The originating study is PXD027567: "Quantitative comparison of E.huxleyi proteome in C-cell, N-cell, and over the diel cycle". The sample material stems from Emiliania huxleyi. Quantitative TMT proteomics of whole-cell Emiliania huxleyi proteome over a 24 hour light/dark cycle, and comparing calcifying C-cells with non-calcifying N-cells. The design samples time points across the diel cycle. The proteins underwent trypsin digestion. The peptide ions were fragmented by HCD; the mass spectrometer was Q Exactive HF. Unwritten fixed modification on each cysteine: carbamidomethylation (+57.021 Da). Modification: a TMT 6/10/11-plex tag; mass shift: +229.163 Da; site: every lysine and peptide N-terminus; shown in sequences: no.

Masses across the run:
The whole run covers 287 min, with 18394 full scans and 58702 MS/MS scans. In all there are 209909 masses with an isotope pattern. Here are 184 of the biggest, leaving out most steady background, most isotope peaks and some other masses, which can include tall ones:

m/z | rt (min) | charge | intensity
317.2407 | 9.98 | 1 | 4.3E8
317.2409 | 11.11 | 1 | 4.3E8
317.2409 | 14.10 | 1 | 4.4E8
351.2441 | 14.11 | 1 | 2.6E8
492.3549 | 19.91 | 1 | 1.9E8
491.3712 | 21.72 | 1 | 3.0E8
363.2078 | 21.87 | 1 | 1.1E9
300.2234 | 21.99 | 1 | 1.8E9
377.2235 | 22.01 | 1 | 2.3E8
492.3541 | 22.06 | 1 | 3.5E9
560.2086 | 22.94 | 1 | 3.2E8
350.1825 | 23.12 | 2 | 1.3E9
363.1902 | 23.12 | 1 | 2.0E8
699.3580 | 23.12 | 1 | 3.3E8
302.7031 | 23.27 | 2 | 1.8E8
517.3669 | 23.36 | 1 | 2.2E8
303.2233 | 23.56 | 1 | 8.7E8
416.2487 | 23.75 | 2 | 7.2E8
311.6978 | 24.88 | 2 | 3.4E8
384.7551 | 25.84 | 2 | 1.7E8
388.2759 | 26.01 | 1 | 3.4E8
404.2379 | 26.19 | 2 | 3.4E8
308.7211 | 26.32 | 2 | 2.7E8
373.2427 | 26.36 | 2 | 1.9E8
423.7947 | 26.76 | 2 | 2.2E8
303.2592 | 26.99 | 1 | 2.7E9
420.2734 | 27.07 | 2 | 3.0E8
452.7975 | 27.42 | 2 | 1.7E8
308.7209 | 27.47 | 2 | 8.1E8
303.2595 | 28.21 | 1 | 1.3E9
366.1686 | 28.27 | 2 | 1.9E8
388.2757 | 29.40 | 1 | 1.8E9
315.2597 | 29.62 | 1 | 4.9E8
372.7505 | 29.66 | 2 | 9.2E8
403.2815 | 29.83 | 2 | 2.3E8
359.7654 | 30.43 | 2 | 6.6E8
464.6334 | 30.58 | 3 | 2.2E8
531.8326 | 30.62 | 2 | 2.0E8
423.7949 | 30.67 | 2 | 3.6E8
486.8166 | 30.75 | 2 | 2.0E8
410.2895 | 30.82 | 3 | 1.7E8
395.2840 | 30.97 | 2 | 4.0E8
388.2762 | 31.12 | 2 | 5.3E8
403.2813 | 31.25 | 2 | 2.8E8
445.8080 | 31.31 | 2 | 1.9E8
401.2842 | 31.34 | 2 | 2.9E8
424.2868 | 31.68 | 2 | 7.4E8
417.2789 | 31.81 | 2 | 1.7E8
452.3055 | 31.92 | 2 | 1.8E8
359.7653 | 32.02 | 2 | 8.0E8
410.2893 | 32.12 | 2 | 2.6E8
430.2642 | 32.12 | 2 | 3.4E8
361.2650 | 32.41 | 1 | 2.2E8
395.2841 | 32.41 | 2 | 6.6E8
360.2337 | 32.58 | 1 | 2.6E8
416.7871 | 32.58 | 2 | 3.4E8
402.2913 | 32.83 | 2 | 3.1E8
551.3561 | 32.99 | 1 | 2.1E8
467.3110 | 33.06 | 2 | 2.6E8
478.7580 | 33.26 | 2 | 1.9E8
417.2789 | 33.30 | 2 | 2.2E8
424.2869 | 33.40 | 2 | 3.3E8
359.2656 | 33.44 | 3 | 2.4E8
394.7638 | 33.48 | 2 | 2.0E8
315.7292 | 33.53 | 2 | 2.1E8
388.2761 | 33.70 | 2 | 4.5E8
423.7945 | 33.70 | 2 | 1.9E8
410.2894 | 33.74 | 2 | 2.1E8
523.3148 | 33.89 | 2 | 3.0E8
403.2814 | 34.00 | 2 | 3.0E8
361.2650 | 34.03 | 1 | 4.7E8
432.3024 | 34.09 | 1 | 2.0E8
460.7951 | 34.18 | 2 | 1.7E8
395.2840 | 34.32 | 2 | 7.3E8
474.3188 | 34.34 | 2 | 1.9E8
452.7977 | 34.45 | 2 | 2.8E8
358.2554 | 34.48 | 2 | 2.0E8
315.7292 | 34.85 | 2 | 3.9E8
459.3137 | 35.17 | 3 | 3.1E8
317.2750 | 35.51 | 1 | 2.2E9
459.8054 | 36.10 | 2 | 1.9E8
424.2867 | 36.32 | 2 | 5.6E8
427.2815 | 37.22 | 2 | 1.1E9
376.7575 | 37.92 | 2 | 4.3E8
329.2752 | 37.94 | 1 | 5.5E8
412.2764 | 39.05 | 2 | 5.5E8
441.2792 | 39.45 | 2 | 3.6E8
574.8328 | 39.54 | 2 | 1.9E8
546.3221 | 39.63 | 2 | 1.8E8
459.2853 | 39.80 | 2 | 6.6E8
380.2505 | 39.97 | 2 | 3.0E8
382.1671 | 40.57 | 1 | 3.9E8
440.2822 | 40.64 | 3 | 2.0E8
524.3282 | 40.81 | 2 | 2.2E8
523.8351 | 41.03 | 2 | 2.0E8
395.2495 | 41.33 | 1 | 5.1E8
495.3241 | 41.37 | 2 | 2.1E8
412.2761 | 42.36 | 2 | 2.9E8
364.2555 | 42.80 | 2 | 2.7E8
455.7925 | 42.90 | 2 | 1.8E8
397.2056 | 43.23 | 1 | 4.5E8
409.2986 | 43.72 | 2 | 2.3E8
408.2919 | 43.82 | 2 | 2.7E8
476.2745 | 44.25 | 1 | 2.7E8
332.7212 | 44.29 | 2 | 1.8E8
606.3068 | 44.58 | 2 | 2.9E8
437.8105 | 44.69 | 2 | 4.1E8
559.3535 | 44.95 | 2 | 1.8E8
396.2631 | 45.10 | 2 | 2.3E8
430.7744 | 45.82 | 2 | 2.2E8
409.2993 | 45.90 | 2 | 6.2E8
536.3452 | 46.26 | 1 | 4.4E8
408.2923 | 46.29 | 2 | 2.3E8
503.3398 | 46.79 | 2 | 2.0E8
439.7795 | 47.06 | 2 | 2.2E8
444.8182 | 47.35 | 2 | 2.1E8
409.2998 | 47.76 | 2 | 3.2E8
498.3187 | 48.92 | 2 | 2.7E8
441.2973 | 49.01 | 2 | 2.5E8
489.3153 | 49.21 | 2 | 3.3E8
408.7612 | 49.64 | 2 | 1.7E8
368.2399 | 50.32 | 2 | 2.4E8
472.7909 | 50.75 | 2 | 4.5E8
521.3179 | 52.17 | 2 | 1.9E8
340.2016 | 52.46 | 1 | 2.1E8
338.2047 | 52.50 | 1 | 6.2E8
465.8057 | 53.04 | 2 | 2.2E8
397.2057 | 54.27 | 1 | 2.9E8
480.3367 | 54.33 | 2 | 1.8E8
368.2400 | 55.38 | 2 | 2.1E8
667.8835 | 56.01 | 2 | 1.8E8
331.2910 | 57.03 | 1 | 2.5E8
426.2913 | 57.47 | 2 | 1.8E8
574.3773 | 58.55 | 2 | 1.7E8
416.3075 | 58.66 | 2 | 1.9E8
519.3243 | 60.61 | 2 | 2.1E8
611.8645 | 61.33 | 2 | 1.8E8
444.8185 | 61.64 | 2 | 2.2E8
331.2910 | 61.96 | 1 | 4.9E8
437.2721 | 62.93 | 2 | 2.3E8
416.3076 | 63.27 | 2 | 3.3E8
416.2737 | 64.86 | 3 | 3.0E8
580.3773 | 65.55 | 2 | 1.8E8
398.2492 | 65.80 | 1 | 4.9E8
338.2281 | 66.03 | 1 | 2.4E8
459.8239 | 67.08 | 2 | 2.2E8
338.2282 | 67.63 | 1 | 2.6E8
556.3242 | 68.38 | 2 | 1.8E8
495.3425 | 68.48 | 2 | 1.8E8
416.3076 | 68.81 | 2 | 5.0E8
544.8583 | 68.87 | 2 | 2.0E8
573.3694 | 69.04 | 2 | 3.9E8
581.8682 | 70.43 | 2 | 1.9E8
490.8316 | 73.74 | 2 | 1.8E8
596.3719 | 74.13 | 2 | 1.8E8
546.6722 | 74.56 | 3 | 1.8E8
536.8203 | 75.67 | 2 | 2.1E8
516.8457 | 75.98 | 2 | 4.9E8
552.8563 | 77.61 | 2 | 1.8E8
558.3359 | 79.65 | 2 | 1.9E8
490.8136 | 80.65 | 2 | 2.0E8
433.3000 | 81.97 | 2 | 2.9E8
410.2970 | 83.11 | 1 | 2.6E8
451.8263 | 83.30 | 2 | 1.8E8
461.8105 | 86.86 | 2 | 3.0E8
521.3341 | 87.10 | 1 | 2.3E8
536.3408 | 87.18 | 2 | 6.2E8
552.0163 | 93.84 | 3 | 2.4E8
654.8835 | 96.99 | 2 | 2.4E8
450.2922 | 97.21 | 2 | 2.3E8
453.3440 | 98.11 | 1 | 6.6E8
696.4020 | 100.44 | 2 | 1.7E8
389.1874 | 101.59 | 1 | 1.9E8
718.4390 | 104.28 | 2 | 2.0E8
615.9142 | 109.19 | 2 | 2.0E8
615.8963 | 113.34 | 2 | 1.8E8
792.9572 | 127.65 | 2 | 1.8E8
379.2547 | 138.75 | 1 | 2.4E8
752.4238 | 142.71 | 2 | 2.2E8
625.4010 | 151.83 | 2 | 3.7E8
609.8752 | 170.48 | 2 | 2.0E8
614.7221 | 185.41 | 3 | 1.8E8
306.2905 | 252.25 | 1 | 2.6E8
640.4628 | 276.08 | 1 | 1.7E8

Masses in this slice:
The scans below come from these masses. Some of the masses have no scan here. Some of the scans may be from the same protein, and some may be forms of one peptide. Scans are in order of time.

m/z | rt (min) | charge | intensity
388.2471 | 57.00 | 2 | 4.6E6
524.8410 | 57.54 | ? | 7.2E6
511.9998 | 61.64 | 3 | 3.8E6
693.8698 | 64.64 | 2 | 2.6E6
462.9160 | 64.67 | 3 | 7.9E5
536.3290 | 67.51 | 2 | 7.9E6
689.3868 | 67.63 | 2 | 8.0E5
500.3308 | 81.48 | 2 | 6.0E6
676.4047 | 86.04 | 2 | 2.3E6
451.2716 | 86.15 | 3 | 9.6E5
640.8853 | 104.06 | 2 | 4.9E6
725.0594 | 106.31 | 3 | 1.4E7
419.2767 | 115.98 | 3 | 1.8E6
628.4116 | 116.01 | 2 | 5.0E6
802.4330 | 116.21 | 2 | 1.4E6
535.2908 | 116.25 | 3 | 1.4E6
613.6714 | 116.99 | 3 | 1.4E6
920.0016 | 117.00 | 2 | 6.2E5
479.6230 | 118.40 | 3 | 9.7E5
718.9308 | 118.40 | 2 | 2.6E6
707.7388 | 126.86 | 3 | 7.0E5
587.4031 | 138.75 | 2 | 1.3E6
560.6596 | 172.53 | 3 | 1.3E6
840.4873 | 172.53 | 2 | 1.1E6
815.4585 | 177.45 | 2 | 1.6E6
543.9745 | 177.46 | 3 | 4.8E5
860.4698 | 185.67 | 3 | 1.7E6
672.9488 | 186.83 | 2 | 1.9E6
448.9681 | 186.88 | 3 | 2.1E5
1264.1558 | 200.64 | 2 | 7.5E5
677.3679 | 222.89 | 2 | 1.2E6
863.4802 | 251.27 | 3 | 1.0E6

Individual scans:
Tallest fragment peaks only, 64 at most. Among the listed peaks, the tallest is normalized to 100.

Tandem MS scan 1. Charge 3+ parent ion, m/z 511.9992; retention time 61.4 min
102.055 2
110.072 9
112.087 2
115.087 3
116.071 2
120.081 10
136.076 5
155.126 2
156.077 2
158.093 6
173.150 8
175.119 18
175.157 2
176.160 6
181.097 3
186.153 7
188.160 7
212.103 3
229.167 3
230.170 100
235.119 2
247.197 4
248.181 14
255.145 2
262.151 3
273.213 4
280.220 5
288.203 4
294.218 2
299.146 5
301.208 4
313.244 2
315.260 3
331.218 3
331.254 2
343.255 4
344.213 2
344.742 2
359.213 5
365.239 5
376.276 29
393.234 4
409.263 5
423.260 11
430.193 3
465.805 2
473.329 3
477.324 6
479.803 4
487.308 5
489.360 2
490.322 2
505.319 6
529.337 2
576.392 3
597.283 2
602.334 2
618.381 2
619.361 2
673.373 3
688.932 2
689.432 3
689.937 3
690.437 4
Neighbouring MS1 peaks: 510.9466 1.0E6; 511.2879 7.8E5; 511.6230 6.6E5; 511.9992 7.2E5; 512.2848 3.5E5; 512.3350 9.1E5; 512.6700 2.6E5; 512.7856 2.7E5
Rank 1: EKELVTK
Confidence: 0.98
Source protein: Uncharacterized protein (EHUX00137_LOCUS43947, A0A7S3TTI2)
Identified fragments: 102.055 is imm. E, 230.170 is intact tag, 331.218 is a1, 359.213 is b1, 376.276 is y1, 423.260 is b3(2+), 477.324 is y2, 479.803 is b4(2+), 529.337 is b5(2+), 576.392 is y3

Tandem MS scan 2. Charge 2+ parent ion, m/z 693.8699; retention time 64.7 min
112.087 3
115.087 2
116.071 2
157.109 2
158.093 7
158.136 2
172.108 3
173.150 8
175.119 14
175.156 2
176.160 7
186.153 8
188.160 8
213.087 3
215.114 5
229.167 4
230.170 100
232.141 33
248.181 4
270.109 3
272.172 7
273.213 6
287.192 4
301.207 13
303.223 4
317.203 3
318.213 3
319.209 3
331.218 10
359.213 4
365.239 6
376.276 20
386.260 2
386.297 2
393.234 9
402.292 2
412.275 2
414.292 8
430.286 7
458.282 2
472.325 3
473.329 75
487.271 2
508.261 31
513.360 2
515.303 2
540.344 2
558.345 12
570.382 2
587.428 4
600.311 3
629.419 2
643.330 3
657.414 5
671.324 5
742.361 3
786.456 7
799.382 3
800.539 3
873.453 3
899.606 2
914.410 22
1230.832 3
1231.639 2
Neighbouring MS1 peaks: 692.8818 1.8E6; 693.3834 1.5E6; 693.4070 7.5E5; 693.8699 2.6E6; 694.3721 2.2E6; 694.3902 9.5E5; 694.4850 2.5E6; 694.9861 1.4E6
Rank 1: YDYAGDPK
Confidence: 0.95
Source protein: Polyprenyl synthetase (EMIHUDRAFT_432696, R1DK44)
Identified fragments: 230.170 is intact tag, 270.109 is internal GDP, 365.239 is a1, 376.276 is y1, 393.234 is b1, 473.329 is y2, 508.261 is b2, 643.330 is a3, 671.324 is b3, 742.361 is b4, 799.382 is b5, 914.410 is b6

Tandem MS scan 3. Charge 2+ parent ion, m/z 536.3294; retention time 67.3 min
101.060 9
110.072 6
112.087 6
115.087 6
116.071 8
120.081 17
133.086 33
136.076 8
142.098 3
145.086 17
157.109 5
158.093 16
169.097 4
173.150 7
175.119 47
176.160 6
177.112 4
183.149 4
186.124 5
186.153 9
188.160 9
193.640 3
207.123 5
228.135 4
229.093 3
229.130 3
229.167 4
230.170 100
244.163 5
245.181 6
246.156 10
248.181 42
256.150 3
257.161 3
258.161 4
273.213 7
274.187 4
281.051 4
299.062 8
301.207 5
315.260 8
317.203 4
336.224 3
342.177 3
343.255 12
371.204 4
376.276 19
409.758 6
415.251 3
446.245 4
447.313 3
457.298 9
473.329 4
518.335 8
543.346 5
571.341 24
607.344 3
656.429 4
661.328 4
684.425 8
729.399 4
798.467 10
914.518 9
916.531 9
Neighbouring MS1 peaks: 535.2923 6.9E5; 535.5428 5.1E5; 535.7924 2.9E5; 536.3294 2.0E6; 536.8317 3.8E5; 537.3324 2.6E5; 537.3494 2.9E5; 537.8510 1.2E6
Rank 1: LNNLNVR
Confidence: 0.99
Source protein: Uncharacterized protein (EHUX00137_LOCUS43947, A0A7S3TTI2)
Identified fragments: 112.087 is imm. R-NH3, 157.109 is y1-H2O, 158.093 is y1-NH3, 175.119 is y1, 230.170 is intact tag, 257.161 is y2-NH3, 274.187 is y2, 315.260 is a1, 342.177 is internal NNL, 343.255 is b1, 371.204 is y3-NH3, 457.298 is b2, 543.346 is a3, 571.341 is b3, 656.429 is a4, 684.425 is b4, 729.399 is y6, 798.467 is b5

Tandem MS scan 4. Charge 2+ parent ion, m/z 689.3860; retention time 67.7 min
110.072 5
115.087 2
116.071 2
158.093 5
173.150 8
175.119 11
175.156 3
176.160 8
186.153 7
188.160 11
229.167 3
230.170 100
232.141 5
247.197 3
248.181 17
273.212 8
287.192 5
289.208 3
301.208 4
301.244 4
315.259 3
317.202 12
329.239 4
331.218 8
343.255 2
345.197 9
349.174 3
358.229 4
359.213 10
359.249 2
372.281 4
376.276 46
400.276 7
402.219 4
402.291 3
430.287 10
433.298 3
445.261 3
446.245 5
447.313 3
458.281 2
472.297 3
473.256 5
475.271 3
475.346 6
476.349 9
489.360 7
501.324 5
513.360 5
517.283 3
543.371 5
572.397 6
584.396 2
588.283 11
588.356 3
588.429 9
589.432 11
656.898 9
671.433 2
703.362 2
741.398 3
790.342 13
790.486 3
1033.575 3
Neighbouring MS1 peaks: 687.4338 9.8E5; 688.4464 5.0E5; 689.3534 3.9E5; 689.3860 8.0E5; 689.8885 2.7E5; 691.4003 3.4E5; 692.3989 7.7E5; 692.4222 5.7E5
Rank 1: DGADSDVLK
Confidence: 0.99
Source protein: Uncharacterized protein (EHUX00137_LOCUS1738, A0A7S3VXF2)
Identified fragments: 230.170 is intact tag, 317.202 is a1, 345.197 is b1, 359.249 is y1-NH3, 376.276 is y1, 402.219 is b2, 445.261 is a3, 473.256 is b3, 489.360 is y2, 588.283 is b4, 588.429 is y3, 790.342 is b6, 790.486 is y5, 1033.575 is y8

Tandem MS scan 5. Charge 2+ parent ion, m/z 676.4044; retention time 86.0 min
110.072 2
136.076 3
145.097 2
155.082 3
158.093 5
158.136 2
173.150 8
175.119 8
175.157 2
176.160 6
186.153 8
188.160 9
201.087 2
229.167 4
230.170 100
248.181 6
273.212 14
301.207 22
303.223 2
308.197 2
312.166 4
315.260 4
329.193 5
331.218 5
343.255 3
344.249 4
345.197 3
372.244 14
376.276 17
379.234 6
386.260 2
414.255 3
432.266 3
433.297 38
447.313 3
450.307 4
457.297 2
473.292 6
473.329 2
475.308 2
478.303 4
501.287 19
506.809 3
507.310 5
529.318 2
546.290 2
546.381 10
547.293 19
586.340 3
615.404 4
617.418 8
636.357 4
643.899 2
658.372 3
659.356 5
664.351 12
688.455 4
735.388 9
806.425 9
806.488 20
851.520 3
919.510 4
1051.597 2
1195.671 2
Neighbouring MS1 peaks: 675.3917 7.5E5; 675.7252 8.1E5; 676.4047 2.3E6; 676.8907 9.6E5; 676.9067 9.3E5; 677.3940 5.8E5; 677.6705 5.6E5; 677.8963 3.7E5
Rank 1: AAEYAAIGK
Confidence: 0.99
Source protein: Uncharacterized protein (EHUX00137_LOCUS1738, A0A7S3VXF2)
Identified fragments: 136.076 is imm. Y, 230.170 is intact tag, 273.212 is a1, 301.207 is b1, 344.249 is a2, 372.244 is b2, 376.276 is y1, 433.297 is y2, 473.292 is a3, 501.287 is b3, 546.381 is y3, 617.418 is y4, 636.357 is a4, 664.351 is b4, 688.455 is y5, 735.388 is b5, 806.425 is b6, 851.520 is y6, 919.510 is b7, 1051.597 is y8

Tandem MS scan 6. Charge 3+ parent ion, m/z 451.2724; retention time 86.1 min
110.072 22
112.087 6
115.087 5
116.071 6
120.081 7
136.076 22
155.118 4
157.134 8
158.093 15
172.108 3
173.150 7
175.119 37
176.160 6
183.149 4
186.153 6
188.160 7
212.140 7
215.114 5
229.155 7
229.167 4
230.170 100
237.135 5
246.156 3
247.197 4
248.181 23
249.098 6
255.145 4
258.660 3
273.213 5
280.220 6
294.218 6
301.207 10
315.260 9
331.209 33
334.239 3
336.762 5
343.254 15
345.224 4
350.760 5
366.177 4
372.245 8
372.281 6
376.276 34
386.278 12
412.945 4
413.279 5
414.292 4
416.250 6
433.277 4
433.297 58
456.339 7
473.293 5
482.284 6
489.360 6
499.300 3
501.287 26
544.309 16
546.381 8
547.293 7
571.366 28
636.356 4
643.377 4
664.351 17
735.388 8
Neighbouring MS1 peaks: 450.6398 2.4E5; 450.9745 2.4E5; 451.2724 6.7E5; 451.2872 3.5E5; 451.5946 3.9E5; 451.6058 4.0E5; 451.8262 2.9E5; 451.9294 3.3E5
The same neutral mass as scan 5, in a different charge state and at about the same time. Shared peaks include scan 5's b1, b2, b3, b4, b5, y1, y2 and y3.
Rank 1: AAEYAAIGK
Confidence: 0.99
Source protein: Uncharacterized protein (EHUX00137_LOCUS1738, A0A7S3VXF2)
Identified fragments: 136.076 is imm. Y, 230.170 is intact tag, 273.213 is a1, 301.207 is b1, 372.245 is b2, 376.276 is y1, 433.297 is y2, 473.293 is a3, 501.287 is b3, 546.381 is y3, 636.356 is a4, 664.351 is b4, 735.388 is b5

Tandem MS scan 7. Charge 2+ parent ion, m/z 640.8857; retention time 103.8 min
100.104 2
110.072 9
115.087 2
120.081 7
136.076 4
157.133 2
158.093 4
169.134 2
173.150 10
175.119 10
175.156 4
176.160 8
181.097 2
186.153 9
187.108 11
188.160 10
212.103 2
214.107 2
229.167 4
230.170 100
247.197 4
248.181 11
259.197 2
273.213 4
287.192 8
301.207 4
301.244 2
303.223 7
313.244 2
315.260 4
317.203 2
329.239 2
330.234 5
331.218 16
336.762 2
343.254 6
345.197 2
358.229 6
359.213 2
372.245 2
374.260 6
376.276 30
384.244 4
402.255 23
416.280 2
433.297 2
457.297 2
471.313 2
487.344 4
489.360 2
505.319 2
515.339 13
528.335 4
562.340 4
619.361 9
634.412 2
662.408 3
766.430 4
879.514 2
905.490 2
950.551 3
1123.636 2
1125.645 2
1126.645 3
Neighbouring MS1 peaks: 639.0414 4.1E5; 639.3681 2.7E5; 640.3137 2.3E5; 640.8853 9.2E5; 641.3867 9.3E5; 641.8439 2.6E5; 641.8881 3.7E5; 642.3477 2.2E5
Rank 1: TALFGGEK
Confidence: 0.99
Source protein: Uncharacterized protein (EHUX00137_LOCUS43947, A0A7S3TTI2)
Identified fragments: 120.081 is imm. F, 230.170 is intact tag, 303.223 is a1, 331.218 is b1, 374.260 is a2, 376.276 is y1, 384.244 is b2-H2O, 402.255 is b2, 487.344 is a3, 505.319 is y2, 515.339 is b3, 562.340 is y3, 619.361 is y4, 634.412 is a4, 662.408 is b4, 766.430 is y5, 879.514 is y6, 905.490 is b7, 950.551 is y7

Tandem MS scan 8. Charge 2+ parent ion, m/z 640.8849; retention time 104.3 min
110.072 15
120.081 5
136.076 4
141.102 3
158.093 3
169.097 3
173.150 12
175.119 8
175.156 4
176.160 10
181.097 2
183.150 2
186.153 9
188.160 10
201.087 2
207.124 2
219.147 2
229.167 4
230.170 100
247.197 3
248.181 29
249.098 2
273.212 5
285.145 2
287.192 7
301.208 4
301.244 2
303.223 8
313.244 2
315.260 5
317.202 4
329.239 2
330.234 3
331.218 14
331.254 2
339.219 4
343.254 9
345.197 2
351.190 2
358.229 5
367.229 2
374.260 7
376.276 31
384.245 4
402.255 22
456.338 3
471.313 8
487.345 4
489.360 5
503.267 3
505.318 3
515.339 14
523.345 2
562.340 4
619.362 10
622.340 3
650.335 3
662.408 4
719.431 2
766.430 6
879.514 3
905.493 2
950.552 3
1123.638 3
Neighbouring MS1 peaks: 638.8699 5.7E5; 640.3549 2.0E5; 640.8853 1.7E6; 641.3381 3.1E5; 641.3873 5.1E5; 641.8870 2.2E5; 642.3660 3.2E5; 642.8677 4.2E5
The same precursor as scan 7. Shared peaks include scan 7's b7, y1, y2, y3, y4, y5, y6 and y7.
Rank 1: TALFGGEK
Confidence: 0.99
Source protein: Uncharacterized protein (EHUX00137_LOCUS43947, A0A7S3TTI2)
Identified fragments: 120.081 is imm. F, 230.170 is intact tag, 303.223 is a1, 331.218 is b1, 374.260 is a2, 376.276 is y1, 384.245 is b2-H2O, 402.255 is b2, 487.345 is a3, 505.318 is y2, 515.339 is b3, 562.340 is y3, 619.362 is y4, 662.408 is b4, 719.431 is b5, 766.430 is y5, 879.514 is y6, 905.493 is b7, 950.552 is y7

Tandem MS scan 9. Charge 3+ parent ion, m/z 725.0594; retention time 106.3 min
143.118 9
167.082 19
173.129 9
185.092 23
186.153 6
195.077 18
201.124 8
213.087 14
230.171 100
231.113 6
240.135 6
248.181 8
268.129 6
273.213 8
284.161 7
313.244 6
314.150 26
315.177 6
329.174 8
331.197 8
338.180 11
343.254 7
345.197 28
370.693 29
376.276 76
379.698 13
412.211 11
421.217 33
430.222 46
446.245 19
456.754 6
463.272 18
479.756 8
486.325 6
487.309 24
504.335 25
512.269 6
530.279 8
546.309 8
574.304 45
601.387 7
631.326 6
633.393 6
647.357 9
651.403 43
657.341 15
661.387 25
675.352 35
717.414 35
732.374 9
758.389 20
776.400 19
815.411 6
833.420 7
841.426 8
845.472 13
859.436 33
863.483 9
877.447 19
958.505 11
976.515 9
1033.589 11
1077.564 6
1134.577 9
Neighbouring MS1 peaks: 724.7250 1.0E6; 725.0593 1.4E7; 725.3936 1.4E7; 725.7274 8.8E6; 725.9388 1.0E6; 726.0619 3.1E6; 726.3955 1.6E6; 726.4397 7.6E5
Rank 1: no reliable match

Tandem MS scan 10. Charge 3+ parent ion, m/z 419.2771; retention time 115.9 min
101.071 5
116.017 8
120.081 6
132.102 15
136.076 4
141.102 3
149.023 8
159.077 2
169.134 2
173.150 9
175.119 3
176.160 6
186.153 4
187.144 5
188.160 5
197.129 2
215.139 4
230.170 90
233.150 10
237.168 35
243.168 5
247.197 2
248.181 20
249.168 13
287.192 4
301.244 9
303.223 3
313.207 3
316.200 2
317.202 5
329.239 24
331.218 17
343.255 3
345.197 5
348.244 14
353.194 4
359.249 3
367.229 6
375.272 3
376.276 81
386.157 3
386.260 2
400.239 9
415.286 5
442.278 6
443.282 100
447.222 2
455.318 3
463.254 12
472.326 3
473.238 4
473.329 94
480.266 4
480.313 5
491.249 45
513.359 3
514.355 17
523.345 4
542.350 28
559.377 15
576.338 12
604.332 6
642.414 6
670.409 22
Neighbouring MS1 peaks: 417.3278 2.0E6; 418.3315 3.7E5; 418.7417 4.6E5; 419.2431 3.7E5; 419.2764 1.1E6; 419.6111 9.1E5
Rank 1: VNVQIPK
Confidence: 0.99
Source protein: Uncharacterized protein (EHUX00137_LOCUS43947, A0A7S3TTI2)
Identified fragments: 101.071 is imm. Q, 230.170 is intact tag, 237.168 is y2(2+), 301.244 is a1, 329.239 is b1, 359.249 is y1-NH3, 376.276 is y1, 415.286 is a2, 443.282 is b2, 455.318 is y2-H2O, 473.329 is y2, 514.355 is a3, 542.350 is b3, 642.414 is a4, 670.409 is b4

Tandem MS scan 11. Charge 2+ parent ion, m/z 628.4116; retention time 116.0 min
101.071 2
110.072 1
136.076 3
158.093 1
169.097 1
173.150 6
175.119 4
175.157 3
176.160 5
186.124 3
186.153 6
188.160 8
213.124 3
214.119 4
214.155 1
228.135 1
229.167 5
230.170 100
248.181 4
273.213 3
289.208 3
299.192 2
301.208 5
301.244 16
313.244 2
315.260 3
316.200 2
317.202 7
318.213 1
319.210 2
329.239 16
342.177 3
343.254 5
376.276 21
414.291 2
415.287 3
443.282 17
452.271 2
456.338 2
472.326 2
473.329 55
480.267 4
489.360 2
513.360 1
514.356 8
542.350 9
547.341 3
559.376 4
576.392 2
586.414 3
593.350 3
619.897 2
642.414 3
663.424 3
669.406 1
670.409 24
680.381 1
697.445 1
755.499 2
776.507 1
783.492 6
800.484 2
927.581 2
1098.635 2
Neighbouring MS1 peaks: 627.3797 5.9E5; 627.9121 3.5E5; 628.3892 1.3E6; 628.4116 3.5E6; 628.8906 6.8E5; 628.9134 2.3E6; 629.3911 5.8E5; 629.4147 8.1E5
Same neutral mass as scan 10, in a different charge state and at about the same time. Shared peaks include scan 10's b1, b2, b3, b4, y1 and y2.
Rank 1: VNVQIPK
Confidence: 0.99
Source protein: Uncharacterized protein (EHUX00137_LOCUS43947, A0A7S3TTI2)
Identified fragments: 101.071 is imm. Q, 186.124 is internal NV-CO, 214.119 is internal NV, 228.135 is internal VQ, 230.170 is intact tag, 301.244 is a1, 329.239 is b1, 342.177 is internal NVQ, 376.276 is y1, 415.287 is a2, 443.282 is b2, 473.329 is y2, 514.356 is a3, 542.350 is b3, 586.414 is y3, 619.897 is parent-NH3(2+), 642.414 is a4, 670.409 is b4, 697.445 is y4-NH3, 755.499 is a5, 783.492 is b5, 927.581 is y6

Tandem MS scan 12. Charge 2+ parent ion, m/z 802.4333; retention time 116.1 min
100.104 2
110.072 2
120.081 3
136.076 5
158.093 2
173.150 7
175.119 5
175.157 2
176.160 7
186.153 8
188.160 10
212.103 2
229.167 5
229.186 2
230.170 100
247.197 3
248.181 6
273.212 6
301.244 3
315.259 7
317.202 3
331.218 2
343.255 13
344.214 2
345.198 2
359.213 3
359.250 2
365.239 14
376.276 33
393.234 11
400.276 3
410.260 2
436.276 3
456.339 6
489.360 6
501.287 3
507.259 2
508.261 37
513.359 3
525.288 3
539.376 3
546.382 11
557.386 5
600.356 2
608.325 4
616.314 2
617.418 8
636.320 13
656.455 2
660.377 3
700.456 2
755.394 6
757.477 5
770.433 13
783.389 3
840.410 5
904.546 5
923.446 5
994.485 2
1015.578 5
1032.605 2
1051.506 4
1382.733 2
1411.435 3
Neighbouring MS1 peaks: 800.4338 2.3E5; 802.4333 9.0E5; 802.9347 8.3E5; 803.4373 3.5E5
Rank 1: YDQFGM[Oxidation]AGIK
Confidence: 0.99
Source protein: Uncharacterized protein (EHUX00137_LOCUS43947, A0A7S3TTI2)
Identified fragments: 120.081 is imm. F, 136.076 is imm. Y, 230.170 is intact tag, 359.250 is y1-NH3, 365.239 is a1, 376.276 is y1, 393.234 is b1, 489.360 is y2, 508.261 is b2, 546.382 is y3, 608.325 is a3, 617.418 is y4, 636.320 is b3, 700.456 is y5-CH4SO, 755.394 is a4, 757.477 is y6-CH4SO, 770.433 is parent-CH4SO(2+), 783.389 is b4, 840.410 is b5, 904.546 is y7-CH4SO, 923.446 is b6-CH4SO, 994.485 is b7-CH4SO, 1032.605 is y8-CH4SO, 1051.506 is b8-CH4SO

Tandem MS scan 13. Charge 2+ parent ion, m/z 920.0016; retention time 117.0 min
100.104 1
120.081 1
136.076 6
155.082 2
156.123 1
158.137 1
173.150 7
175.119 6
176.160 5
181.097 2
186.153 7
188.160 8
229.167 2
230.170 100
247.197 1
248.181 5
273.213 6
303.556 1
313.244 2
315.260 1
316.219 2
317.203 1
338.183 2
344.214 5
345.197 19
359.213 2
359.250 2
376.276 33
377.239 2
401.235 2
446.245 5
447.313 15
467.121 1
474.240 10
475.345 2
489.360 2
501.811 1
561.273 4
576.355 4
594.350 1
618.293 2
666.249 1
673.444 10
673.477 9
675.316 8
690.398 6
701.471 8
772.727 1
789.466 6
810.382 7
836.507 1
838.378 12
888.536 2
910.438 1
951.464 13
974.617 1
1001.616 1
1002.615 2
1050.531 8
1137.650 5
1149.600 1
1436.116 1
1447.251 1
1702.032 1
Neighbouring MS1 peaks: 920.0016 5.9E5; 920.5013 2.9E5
Rank 1: DESGGYLVVNEAK
Confidence: 0.99
Source protein: Uncharacterized protein (EHUX00137_LOCUS1738, A0A7S3VXF2)
Identified fragments: 136.076 is imm. Y, 230.170 is intact tag, 317.203 is a1, 345.197 is b1, 359.250 is y1-NH3, 376.276 is y1, 446.245 is a2, 447.313 is y2, 474.240 is b2, 561.273 is b3, 576.355 is y3, 618.293 is b4, 675.316 is b5, 690.398 is y4, 789.466 is y5, 810.382 is a6, 838.378 is b6, 888.536 is y6, 951.464 is b7, 1001.616 is y7, 1050.531 is b8, 1149.600 is b9

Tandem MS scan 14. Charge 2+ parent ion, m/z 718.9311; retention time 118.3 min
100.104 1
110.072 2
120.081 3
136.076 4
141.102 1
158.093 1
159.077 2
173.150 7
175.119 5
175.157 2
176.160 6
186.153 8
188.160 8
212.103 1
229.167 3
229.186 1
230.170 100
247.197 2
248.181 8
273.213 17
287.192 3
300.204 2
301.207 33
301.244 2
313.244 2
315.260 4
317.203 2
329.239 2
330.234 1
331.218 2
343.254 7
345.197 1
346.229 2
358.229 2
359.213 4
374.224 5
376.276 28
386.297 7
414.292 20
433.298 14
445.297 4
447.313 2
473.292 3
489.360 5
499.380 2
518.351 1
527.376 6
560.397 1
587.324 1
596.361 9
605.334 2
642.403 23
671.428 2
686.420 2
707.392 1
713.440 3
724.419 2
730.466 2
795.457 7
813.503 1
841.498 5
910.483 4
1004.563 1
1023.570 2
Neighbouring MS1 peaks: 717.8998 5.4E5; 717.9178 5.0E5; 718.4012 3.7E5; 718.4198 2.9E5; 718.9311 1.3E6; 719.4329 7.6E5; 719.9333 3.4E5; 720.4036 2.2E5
Rank 1: ALLDAQYGK
Confidence: 0.99
Source protein: Polyprenyl synthetase (EMIHUDRAFT_432696, R1DK44)
Identified fragments: 136.076 is imm. Y, 230.170 is intact tag, 273.213 is a1, 301.207 is b1, 376.276 is y1, 386.297 is a2, 414.292 is b2, 433.298 is y2, 499.380 is a3, 527.376 is b3, 596.361 is y3, 642.403 is b4, 707.392 is y4-NH3, 713.440 is b5, 724.419 is y4, 795.457 is y5, 813.503 is a6, 841.498 is b6, 910.483 is y6, 1004.563 is b7, 1023.570 is y7

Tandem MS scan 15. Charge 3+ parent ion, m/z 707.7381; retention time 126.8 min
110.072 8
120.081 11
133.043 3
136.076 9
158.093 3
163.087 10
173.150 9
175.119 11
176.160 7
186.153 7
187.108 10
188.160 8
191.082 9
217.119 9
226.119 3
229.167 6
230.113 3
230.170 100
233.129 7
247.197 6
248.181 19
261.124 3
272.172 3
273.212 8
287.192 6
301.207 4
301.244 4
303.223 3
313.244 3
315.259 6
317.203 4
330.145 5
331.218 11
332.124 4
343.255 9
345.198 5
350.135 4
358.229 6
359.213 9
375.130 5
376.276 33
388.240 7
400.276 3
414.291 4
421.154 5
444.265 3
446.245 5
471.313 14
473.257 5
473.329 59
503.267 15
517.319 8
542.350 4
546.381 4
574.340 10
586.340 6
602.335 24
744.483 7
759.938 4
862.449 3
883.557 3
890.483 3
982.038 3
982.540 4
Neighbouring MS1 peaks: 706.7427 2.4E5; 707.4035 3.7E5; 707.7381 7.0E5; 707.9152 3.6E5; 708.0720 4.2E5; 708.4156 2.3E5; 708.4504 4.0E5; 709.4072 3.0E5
Rank 1: ESGVPYCVVRPTGLK picked at isotope +1
Confidence: 0.99
Source protein: NAD(P)-binding domain-containing protein (EMIHUDRAFT_454747, R1FQP1)
Identified fragments: 133.043 is imm. C(cam), 136.076 is imm. Y, 230.170 is intact tag, 331.218 is a1, 359.213 is b1, 376.276 is y1, 421.154 is internal PYC, 446.245 is b2, 503.267 is b3, 546.381 is y3, 574.340 is a4, 602.335 is b4, 744.483 is y5, 759.938 is y11(2+), 862.449 is b6, 883.557 is y6-NH3

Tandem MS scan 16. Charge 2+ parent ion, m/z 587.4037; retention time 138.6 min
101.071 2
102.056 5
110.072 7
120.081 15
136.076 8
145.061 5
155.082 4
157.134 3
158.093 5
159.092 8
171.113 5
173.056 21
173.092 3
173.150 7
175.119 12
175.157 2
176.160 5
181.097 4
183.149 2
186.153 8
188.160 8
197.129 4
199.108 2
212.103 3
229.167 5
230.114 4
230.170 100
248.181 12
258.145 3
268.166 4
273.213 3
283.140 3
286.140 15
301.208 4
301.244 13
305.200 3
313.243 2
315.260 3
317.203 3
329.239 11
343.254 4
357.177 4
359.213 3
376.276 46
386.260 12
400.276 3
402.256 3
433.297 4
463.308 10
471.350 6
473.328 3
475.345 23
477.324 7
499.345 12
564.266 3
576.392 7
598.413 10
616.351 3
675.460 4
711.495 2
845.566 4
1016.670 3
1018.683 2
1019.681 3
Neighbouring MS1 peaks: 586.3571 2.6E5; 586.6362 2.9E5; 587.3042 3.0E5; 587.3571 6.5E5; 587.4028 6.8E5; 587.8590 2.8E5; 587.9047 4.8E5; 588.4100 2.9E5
Rank 1: VGLVLSK
Confidence: 0.99
Source protein: Uncharacterized protein (EHUX00137_LOCUS1738, A0A7S3VXF2)
Identified fragments: 230.170 is intact tag, 301.244 is a1, 329.239 is b1, 376.276 is y1, 386.260 is b2, 463.308 is y2, 471.350 is a3, 499.345 is b3, 576.392 is y3, 598.413 is b4, 675.460 is y4, 711.495 is b5, 845.566 is y6

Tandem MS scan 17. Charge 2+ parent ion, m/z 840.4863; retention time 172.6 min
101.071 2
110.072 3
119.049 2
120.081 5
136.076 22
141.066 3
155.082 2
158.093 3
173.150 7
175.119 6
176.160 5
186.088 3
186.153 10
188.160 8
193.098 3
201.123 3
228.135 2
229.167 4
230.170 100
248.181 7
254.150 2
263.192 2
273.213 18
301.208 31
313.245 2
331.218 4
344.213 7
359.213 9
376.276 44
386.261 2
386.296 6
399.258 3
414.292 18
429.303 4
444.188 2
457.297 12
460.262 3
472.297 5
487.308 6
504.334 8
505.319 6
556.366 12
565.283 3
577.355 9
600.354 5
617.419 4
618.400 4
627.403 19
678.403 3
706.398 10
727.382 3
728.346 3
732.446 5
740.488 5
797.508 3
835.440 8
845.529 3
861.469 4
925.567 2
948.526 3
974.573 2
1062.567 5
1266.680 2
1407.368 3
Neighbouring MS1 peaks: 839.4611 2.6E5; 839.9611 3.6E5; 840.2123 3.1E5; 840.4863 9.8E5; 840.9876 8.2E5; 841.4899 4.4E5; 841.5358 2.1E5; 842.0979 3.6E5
Rank 1: ALYEELNLEK
Confidence: 0.99
Source protein: Polyprenyl synthetase (EMIHUDRAFT_432696, R1DK44)
Identified fragments: 136.076 is imm. Y, 230.170 is intact tag, 273.213 is a1, 301.208 is b1, 376.276 is y1, 386.296 is a2, 414.292 is b2, 487.308 is y2-H2O, 505.319 is y2, 577.355 is b3, 618.400 is y3, 678.403 is a4, 706.398 is b4, 732.446 is y4, 835.440 is b5, 845.529 is y5, 948.526 is b6, 974.573 is y6, 1062.567 is b7, 1266.680 is y8

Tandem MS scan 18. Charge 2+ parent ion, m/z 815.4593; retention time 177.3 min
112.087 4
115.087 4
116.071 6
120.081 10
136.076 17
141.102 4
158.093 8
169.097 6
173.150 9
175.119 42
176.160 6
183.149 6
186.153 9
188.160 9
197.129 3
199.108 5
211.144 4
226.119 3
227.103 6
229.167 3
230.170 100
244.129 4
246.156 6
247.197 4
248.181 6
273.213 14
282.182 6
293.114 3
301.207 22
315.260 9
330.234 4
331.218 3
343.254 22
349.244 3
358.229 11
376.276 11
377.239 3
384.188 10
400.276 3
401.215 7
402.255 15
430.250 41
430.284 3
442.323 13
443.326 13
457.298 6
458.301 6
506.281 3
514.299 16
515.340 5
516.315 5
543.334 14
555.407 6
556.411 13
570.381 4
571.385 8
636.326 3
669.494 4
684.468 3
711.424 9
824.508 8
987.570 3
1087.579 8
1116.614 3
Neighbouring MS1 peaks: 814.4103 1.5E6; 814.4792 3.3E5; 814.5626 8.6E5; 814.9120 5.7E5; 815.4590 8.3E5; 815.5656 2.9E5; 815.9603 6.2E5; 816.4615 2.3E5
Rank 1: AELPALYELPER
Confidence: 0.99
Source protein: Polyprenyl synthetase (EMIHUDRAFT_432696, R1DK44)
Identified fragments: 112.087 is imm. R-NH3, 136.076 is imm. Y, 158.093 is y1-NH3, 175.119 is y1, 230.170 is intact tag, 273.213 is a1, 282.182 is internal LPA, 301.207 is b1, 384.188 is y3-NH3, 401.215 is y3, 402.255 is a2, 430.250 is b2, 514.299 is y4, 515.340 is a3, 543.334 is b3, 711.424 is b5, 824.508 is b6, 987.570 is b7, 1087.579 is y9, 1116.614 is b8

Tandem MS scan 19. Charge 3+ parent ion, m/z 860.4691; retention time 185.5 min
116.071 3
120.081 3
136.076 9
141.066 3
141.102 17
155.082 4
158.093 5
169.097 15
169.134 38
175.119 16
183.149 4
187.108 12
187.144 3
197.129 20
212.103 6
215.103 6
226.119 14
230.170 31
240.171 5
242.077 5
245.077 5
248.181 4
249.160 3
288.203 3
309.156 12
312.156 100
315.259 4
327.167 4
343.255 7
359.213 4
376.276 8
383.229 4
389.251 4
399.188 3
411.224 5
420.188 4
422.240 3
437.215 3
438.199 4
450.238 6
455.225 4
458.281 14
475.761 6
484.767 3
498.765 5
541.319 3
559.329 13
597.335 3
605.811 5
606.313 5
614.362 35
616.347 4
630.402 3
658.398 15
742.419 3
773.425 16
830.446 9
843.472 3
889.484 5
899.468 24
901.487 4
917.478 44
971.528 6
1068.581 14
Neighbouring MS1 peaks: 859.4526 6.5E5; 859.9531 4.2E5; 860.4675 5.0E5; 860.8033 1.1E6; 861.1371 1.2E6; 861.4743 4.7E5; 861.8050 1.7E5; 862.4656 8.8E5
Rank 1: IDTVDGSPVDVALPAGTQPGATLR
Confidence: 0.99
Source protein: Uncharacterized protein (EHUX00137_LOCUS43947, A0A7S3TTI2)
Identified fragments: 158.093 is y1-NH3, 175.119 is y1, 226.119 is internal PAG, 230.170 is intact tag, 288.203 is y2, 309.156 is internal TQP-H2O, 312.156 is internal PVD, 315.259 is a1, 327.167 is internal TQP, 343.255 is b1, 389.251 is y3, 399.188 is internal SPVD, 411.224 is internal PVDV, 422.240 is y8(2+), 455.225 is internal PAGTQ, 458.281 is b2, 541.319 is b3-H2O, 559.329 is b3, 597.335 is y6-NH3, 614.362 is y6, 630.402 is a4, 658.398 is b4, 742.419 is y7, 773.425 is b5, 830.446 is b6, 843.472 is y8, 889.484 is a7, 899.468 is b7-H2O, 917.478 is b7, 971.528 is y10, 1068.581 is y11

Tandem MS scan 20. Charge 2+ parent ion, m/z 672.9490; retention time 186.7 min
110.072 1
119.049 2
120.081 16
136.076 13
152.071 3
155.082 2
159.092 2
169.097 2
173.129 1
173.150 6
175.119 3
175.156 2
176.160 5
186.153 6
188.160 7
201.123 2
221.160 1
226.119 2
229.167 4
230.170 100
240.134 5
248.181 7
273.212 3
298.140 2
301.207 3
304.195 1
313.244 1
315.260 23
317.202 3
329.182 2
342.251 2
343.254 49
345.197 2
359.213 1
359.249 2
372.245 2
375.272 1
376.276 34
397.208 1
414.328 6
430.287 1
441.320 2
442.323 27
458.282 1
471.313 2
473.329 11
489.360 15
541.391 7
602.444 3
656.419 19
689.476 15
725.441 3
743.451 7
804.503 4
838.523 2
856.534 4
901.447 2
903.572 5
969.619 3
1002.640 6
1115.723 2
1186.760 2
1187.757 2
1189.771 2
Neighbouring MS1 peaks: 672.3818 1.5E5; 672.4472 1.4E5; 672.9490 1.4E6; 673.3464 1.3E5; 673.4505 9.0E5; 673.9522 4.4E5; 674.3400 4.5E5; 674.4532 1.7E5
Rank 1: LVVDSLLK
Confidence: 0.99
Source protein: NAD(P)-binding domain-containing protein (EMIHUDRAFT_454747, R1FQP1)
Identified fragments: 173.129 is internal SL-CO, 201.123 is internal SL, 230.170 is intact tag, 315.260 is a1, 343.254 is b1, 359.249 is y1-NH3, 376.276 is y1, 414.328 is a2, 442.323 is b2, 489.360 is y2, 541.391 is b3, 602.444 is y3, 656.419 is b4, 689.476 is y4, 725.441 is b5-H2O, 743.451 is b5, 804.503 is y5, 838.523 is b6-H2O, 856.534 is b6, 903.572 is y6, 969.619 is b7, 1002.640 is y7

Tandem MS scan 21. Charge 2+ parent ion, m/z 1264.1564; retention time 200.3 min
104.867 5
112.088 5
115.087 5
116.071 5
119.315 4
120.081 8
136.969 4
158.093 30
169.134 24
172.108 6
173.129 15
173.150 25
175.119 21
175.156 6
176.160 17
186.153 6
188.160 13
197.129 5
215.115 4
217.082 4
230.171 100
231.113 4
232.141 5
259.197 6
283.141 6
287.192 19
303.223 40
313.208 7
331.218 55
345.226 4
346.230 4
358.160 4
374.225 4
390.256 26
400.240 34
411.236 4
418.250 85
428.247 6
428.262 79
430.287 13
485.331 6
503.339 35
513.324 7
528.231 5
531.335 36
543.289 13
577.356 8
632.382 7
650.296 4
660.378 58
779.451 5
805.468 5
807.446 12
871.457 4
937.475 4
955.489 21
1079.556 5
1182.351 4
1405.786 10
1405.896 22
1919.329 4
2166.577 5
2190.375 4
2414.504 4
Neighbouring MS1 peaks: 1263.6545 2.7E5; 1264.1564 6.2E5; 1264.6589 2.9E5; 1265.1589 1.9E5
Rank 1: unassigned

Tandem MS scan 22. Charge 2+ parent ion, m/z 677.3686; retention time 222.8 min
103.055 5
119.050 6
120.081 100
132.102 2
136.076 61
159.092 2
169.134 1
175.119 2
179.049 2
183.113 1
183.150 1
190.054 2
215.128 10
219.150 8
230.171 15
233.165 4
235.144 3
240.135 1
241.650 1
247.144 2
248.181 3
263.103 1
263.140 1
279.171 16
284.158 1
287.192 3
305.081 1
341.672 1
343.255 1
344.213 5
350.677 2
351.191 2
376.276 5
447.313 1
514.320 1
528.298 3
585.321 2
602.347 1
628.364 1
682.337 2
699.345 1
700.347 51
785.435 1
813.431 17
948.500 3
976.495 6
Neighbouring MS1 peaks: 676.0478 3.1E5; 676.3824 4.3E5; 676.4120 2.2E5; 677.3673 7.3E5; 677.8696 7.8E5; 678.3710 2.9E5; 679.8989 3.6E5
Rank 1: GGPSGDLYVFL
Confidence: 0.99
Source protein: Uncharacterized protein (EHUX00137_LOCUS43947, A0A7S3TTI2)
Identified fragments: 120.081 is imm. F, 132.102 is y1, 136.076 is imm. Y, 219.150 is internal VF-CO, 230.171 is intact tag, 235.144 is internal YV-CO, 247.144 is internal VF, 263.140 is internal YV, 279.171 is y2, 287.192 is b1, 344.213 is b2, 528.298 is b4, 585.321 is b5, 682.337 is b6-H2O, 700.347 is b6, 785.435 is a7, 813.431 is b7, 948.500 is a8, 976.495 is b8

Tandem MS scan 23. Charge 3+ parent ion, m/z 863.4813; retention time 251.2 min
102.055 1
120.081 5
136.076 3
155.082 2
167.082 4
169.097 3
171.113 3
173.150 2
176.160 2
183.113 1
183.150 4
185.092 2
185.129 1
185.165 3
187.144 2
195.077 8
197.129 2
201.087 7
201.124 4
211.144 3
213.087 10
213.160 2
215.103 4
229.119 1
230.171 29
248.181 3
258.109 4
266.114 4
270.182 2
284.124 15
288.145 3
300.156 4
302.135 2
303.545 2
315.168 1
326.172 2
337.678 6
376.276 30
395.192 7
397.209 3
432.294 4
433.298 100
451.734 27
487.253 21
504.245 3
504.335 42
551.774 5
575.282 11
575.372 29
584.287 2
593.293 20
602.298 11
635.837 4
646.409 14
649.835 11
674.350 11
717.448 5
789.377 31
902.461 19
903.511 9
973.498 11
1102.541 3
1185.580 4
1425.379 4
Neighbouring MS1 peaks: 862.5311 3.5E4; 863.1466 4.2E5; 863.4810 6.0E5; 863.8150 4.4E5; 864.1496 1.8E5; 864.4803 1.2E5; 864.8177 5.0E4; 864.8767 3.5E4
Rank 1: CNAVDLAETLVGVLGEAAAAGK picked at isotope +1
Confidence: 0.99
Source protein: NAD(P)-binding domain-containing protein (EMIHUDRAFT_454747, R1FQP1)
Identified fragments: 102.055 is imm. E, 171.113 is internal AV, 185.129 is internal LA, 185.165 is internal LV-CO, 201.087 is internal AE, 201.124 is internal DL-CO, 213.160 is internal LV, 215.103 is internal VD, 229.119 is internal DL, 230.171 is intact tag, 258.109 is internal GEA, 270.182 is internal LVG, 284.124 is internal AET-H2O, 300.156 is internal DLA, 302.135 is internal AET, 376.276 is y1, 433.298 is y2, 504.245 is b2, 504.335 is y3, 575.282 is b3, 575.372 is y4, 646.409 is y5, 674.350 is b4, 717.448 is y6, 789.377 is b5, 902.461 is b6, 903.511 is y8, 973.498 is b7, 1102.541 is b8, 1185.580 is b9-H2O

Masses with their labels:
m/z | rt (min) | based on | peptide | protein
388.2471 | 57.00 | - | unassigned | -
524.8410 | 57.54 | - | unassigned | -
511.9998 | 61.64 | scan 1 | EKELVTK | Uncharacterized protein (A0A7S3TTI2)
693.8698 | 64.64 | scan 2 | YDYAGDPK | Polyprenyl synthetase (R1DK44)
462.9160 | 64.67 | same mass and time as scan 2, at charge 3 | YDYAGDPK | Polyprenyl synthetase (R1DK44)
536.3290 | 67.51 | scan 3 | LNNLNVR | Uncharacterized protein (A0A7S3TTI2)
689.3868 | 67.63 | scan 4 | DGADSDVLK | Uncharacterized protein (A0A7S3VXF2)
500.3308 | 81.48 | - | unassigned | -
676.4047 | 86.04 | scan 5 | AAEYAAIGK | Uncharacterized protein (A0A7S3VXF2)
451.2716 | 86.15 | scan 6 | AAEYAAIGK | Uncharacterized protein (A0A7S3VXF2)
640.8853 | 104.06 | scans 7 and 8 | TALFGGEK | Uncharacterized protein (A0A7S3TTI2)
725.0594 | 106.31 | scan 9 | unassigned | -
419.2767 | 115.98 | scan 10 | VNVQIPK | Uncharacterized protein (A0A7S3TTI2)
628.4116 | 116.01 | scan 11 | VNVQIPK | Uncharacterized protein (A0A7S3TTI2)
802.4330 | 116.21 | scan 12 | YDQFGM[Oxidation]AGIK | Uncharacterized protein (A0A7S3TTI2)
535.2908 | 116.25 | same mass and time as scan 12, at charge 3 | YDQFGM[Oxidation]AGIK | Uncharacterized protein (A0A7S3TTI2)
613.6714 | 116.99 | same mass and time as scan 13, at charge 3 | DESGGYLVVNEAK | Uncharacterized protein (A0A7S3VXF2)
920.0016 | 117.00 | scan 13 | DESGGYLVVNEAK | Uncharacterized protein (A0A7S3VXF2)
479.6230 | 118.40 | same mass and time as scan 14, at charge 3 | ALLDAQYGK | Polyprenyl synthetase (R1DK44)
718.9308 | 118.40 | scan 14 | ALLDAQYGK | Polyprenyl synthetase (R1DK44)
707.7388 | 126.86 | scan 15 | ESGVPYCVVRPTGLK picked at isotope +1 | NAD(P)-binding domain-containing protein (R1FQP1)
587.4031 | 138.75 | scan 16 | VGLVLSK | Uncharacterized protein (A0A7S3VXF2)
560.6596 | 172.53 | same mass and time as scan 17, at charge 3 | ALYEELNLEK | Polyprenyl synthetase (R1DK44)
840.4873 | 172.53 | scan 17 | ALYEELNLEK | Polyprenyl synthetase (R1DK44)
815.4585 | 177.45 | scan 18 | AELPALYELPER | Polyprenyl synthetase (R1DK44)
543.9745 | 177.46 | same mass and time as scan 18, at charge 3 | AELPALYELPER | Polyprenyl synthetase (R1DK44)
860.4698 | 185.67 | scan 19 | IDTVDGSPVDVALPAGTQPGATLR | Uncharacterized protein (A0A7S3TTI2)
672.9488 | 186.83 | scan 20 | LVVDSLLK | NAD(P)-binding domain-containing protein (R1FQP1)
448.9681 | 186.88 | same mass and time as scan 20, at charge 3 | LVVDSLLK | NAD(P)-binding domain-containing protein (R1FQP1)
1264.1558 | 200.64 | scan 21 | unassigned | -
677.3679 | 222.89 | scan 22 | GGPSGDLYVFL | Uncharacterized protein (A0A7S3TTI2)
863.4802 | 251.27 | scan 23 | CNAVDLAETLVGVLGEAAAAGK picked at isotope +1 | NAD(P)-binding domain-containing protein (R1FQP1)

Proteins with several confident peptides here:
- Scans 1, 3, 7, 8, 10, 11, 12, 19 and 22: 7 peptides of Uncharacterized protein (EHUX00137_LOCUS43947, A0A7S3TTI2). These scans cover residues 182-191, 244-251, 359-369, 403-426, 435-441, 448-454 and 460-466 of its 472 residues.
- Scans 2, 14, 17 and 18: 4 peptides of Polyprenyl synthetase (EMIHUDRAFT_432696, R1DK44). These scans cover residues 56-63, 79-90, 338-346 and 359-368 of its 408 residues.
- Scans 4, 5, 6, 13 and 16: 4 peptides of Uncharacterized protein (EHUX00137_LOCUS1738, A0A7S3VXF2). These scans cover residues 22-30, 51-63, 147-155 and 236-242 of its 468 residues.
- Scans 15, 20 and 23: 3 peptides of NAD(P)-binding domain-containing protein (EMIHUDRAFT_454747, R1FQP1). These scans cover residues 25-32, 166-180 and 211-232 of its 354 residues.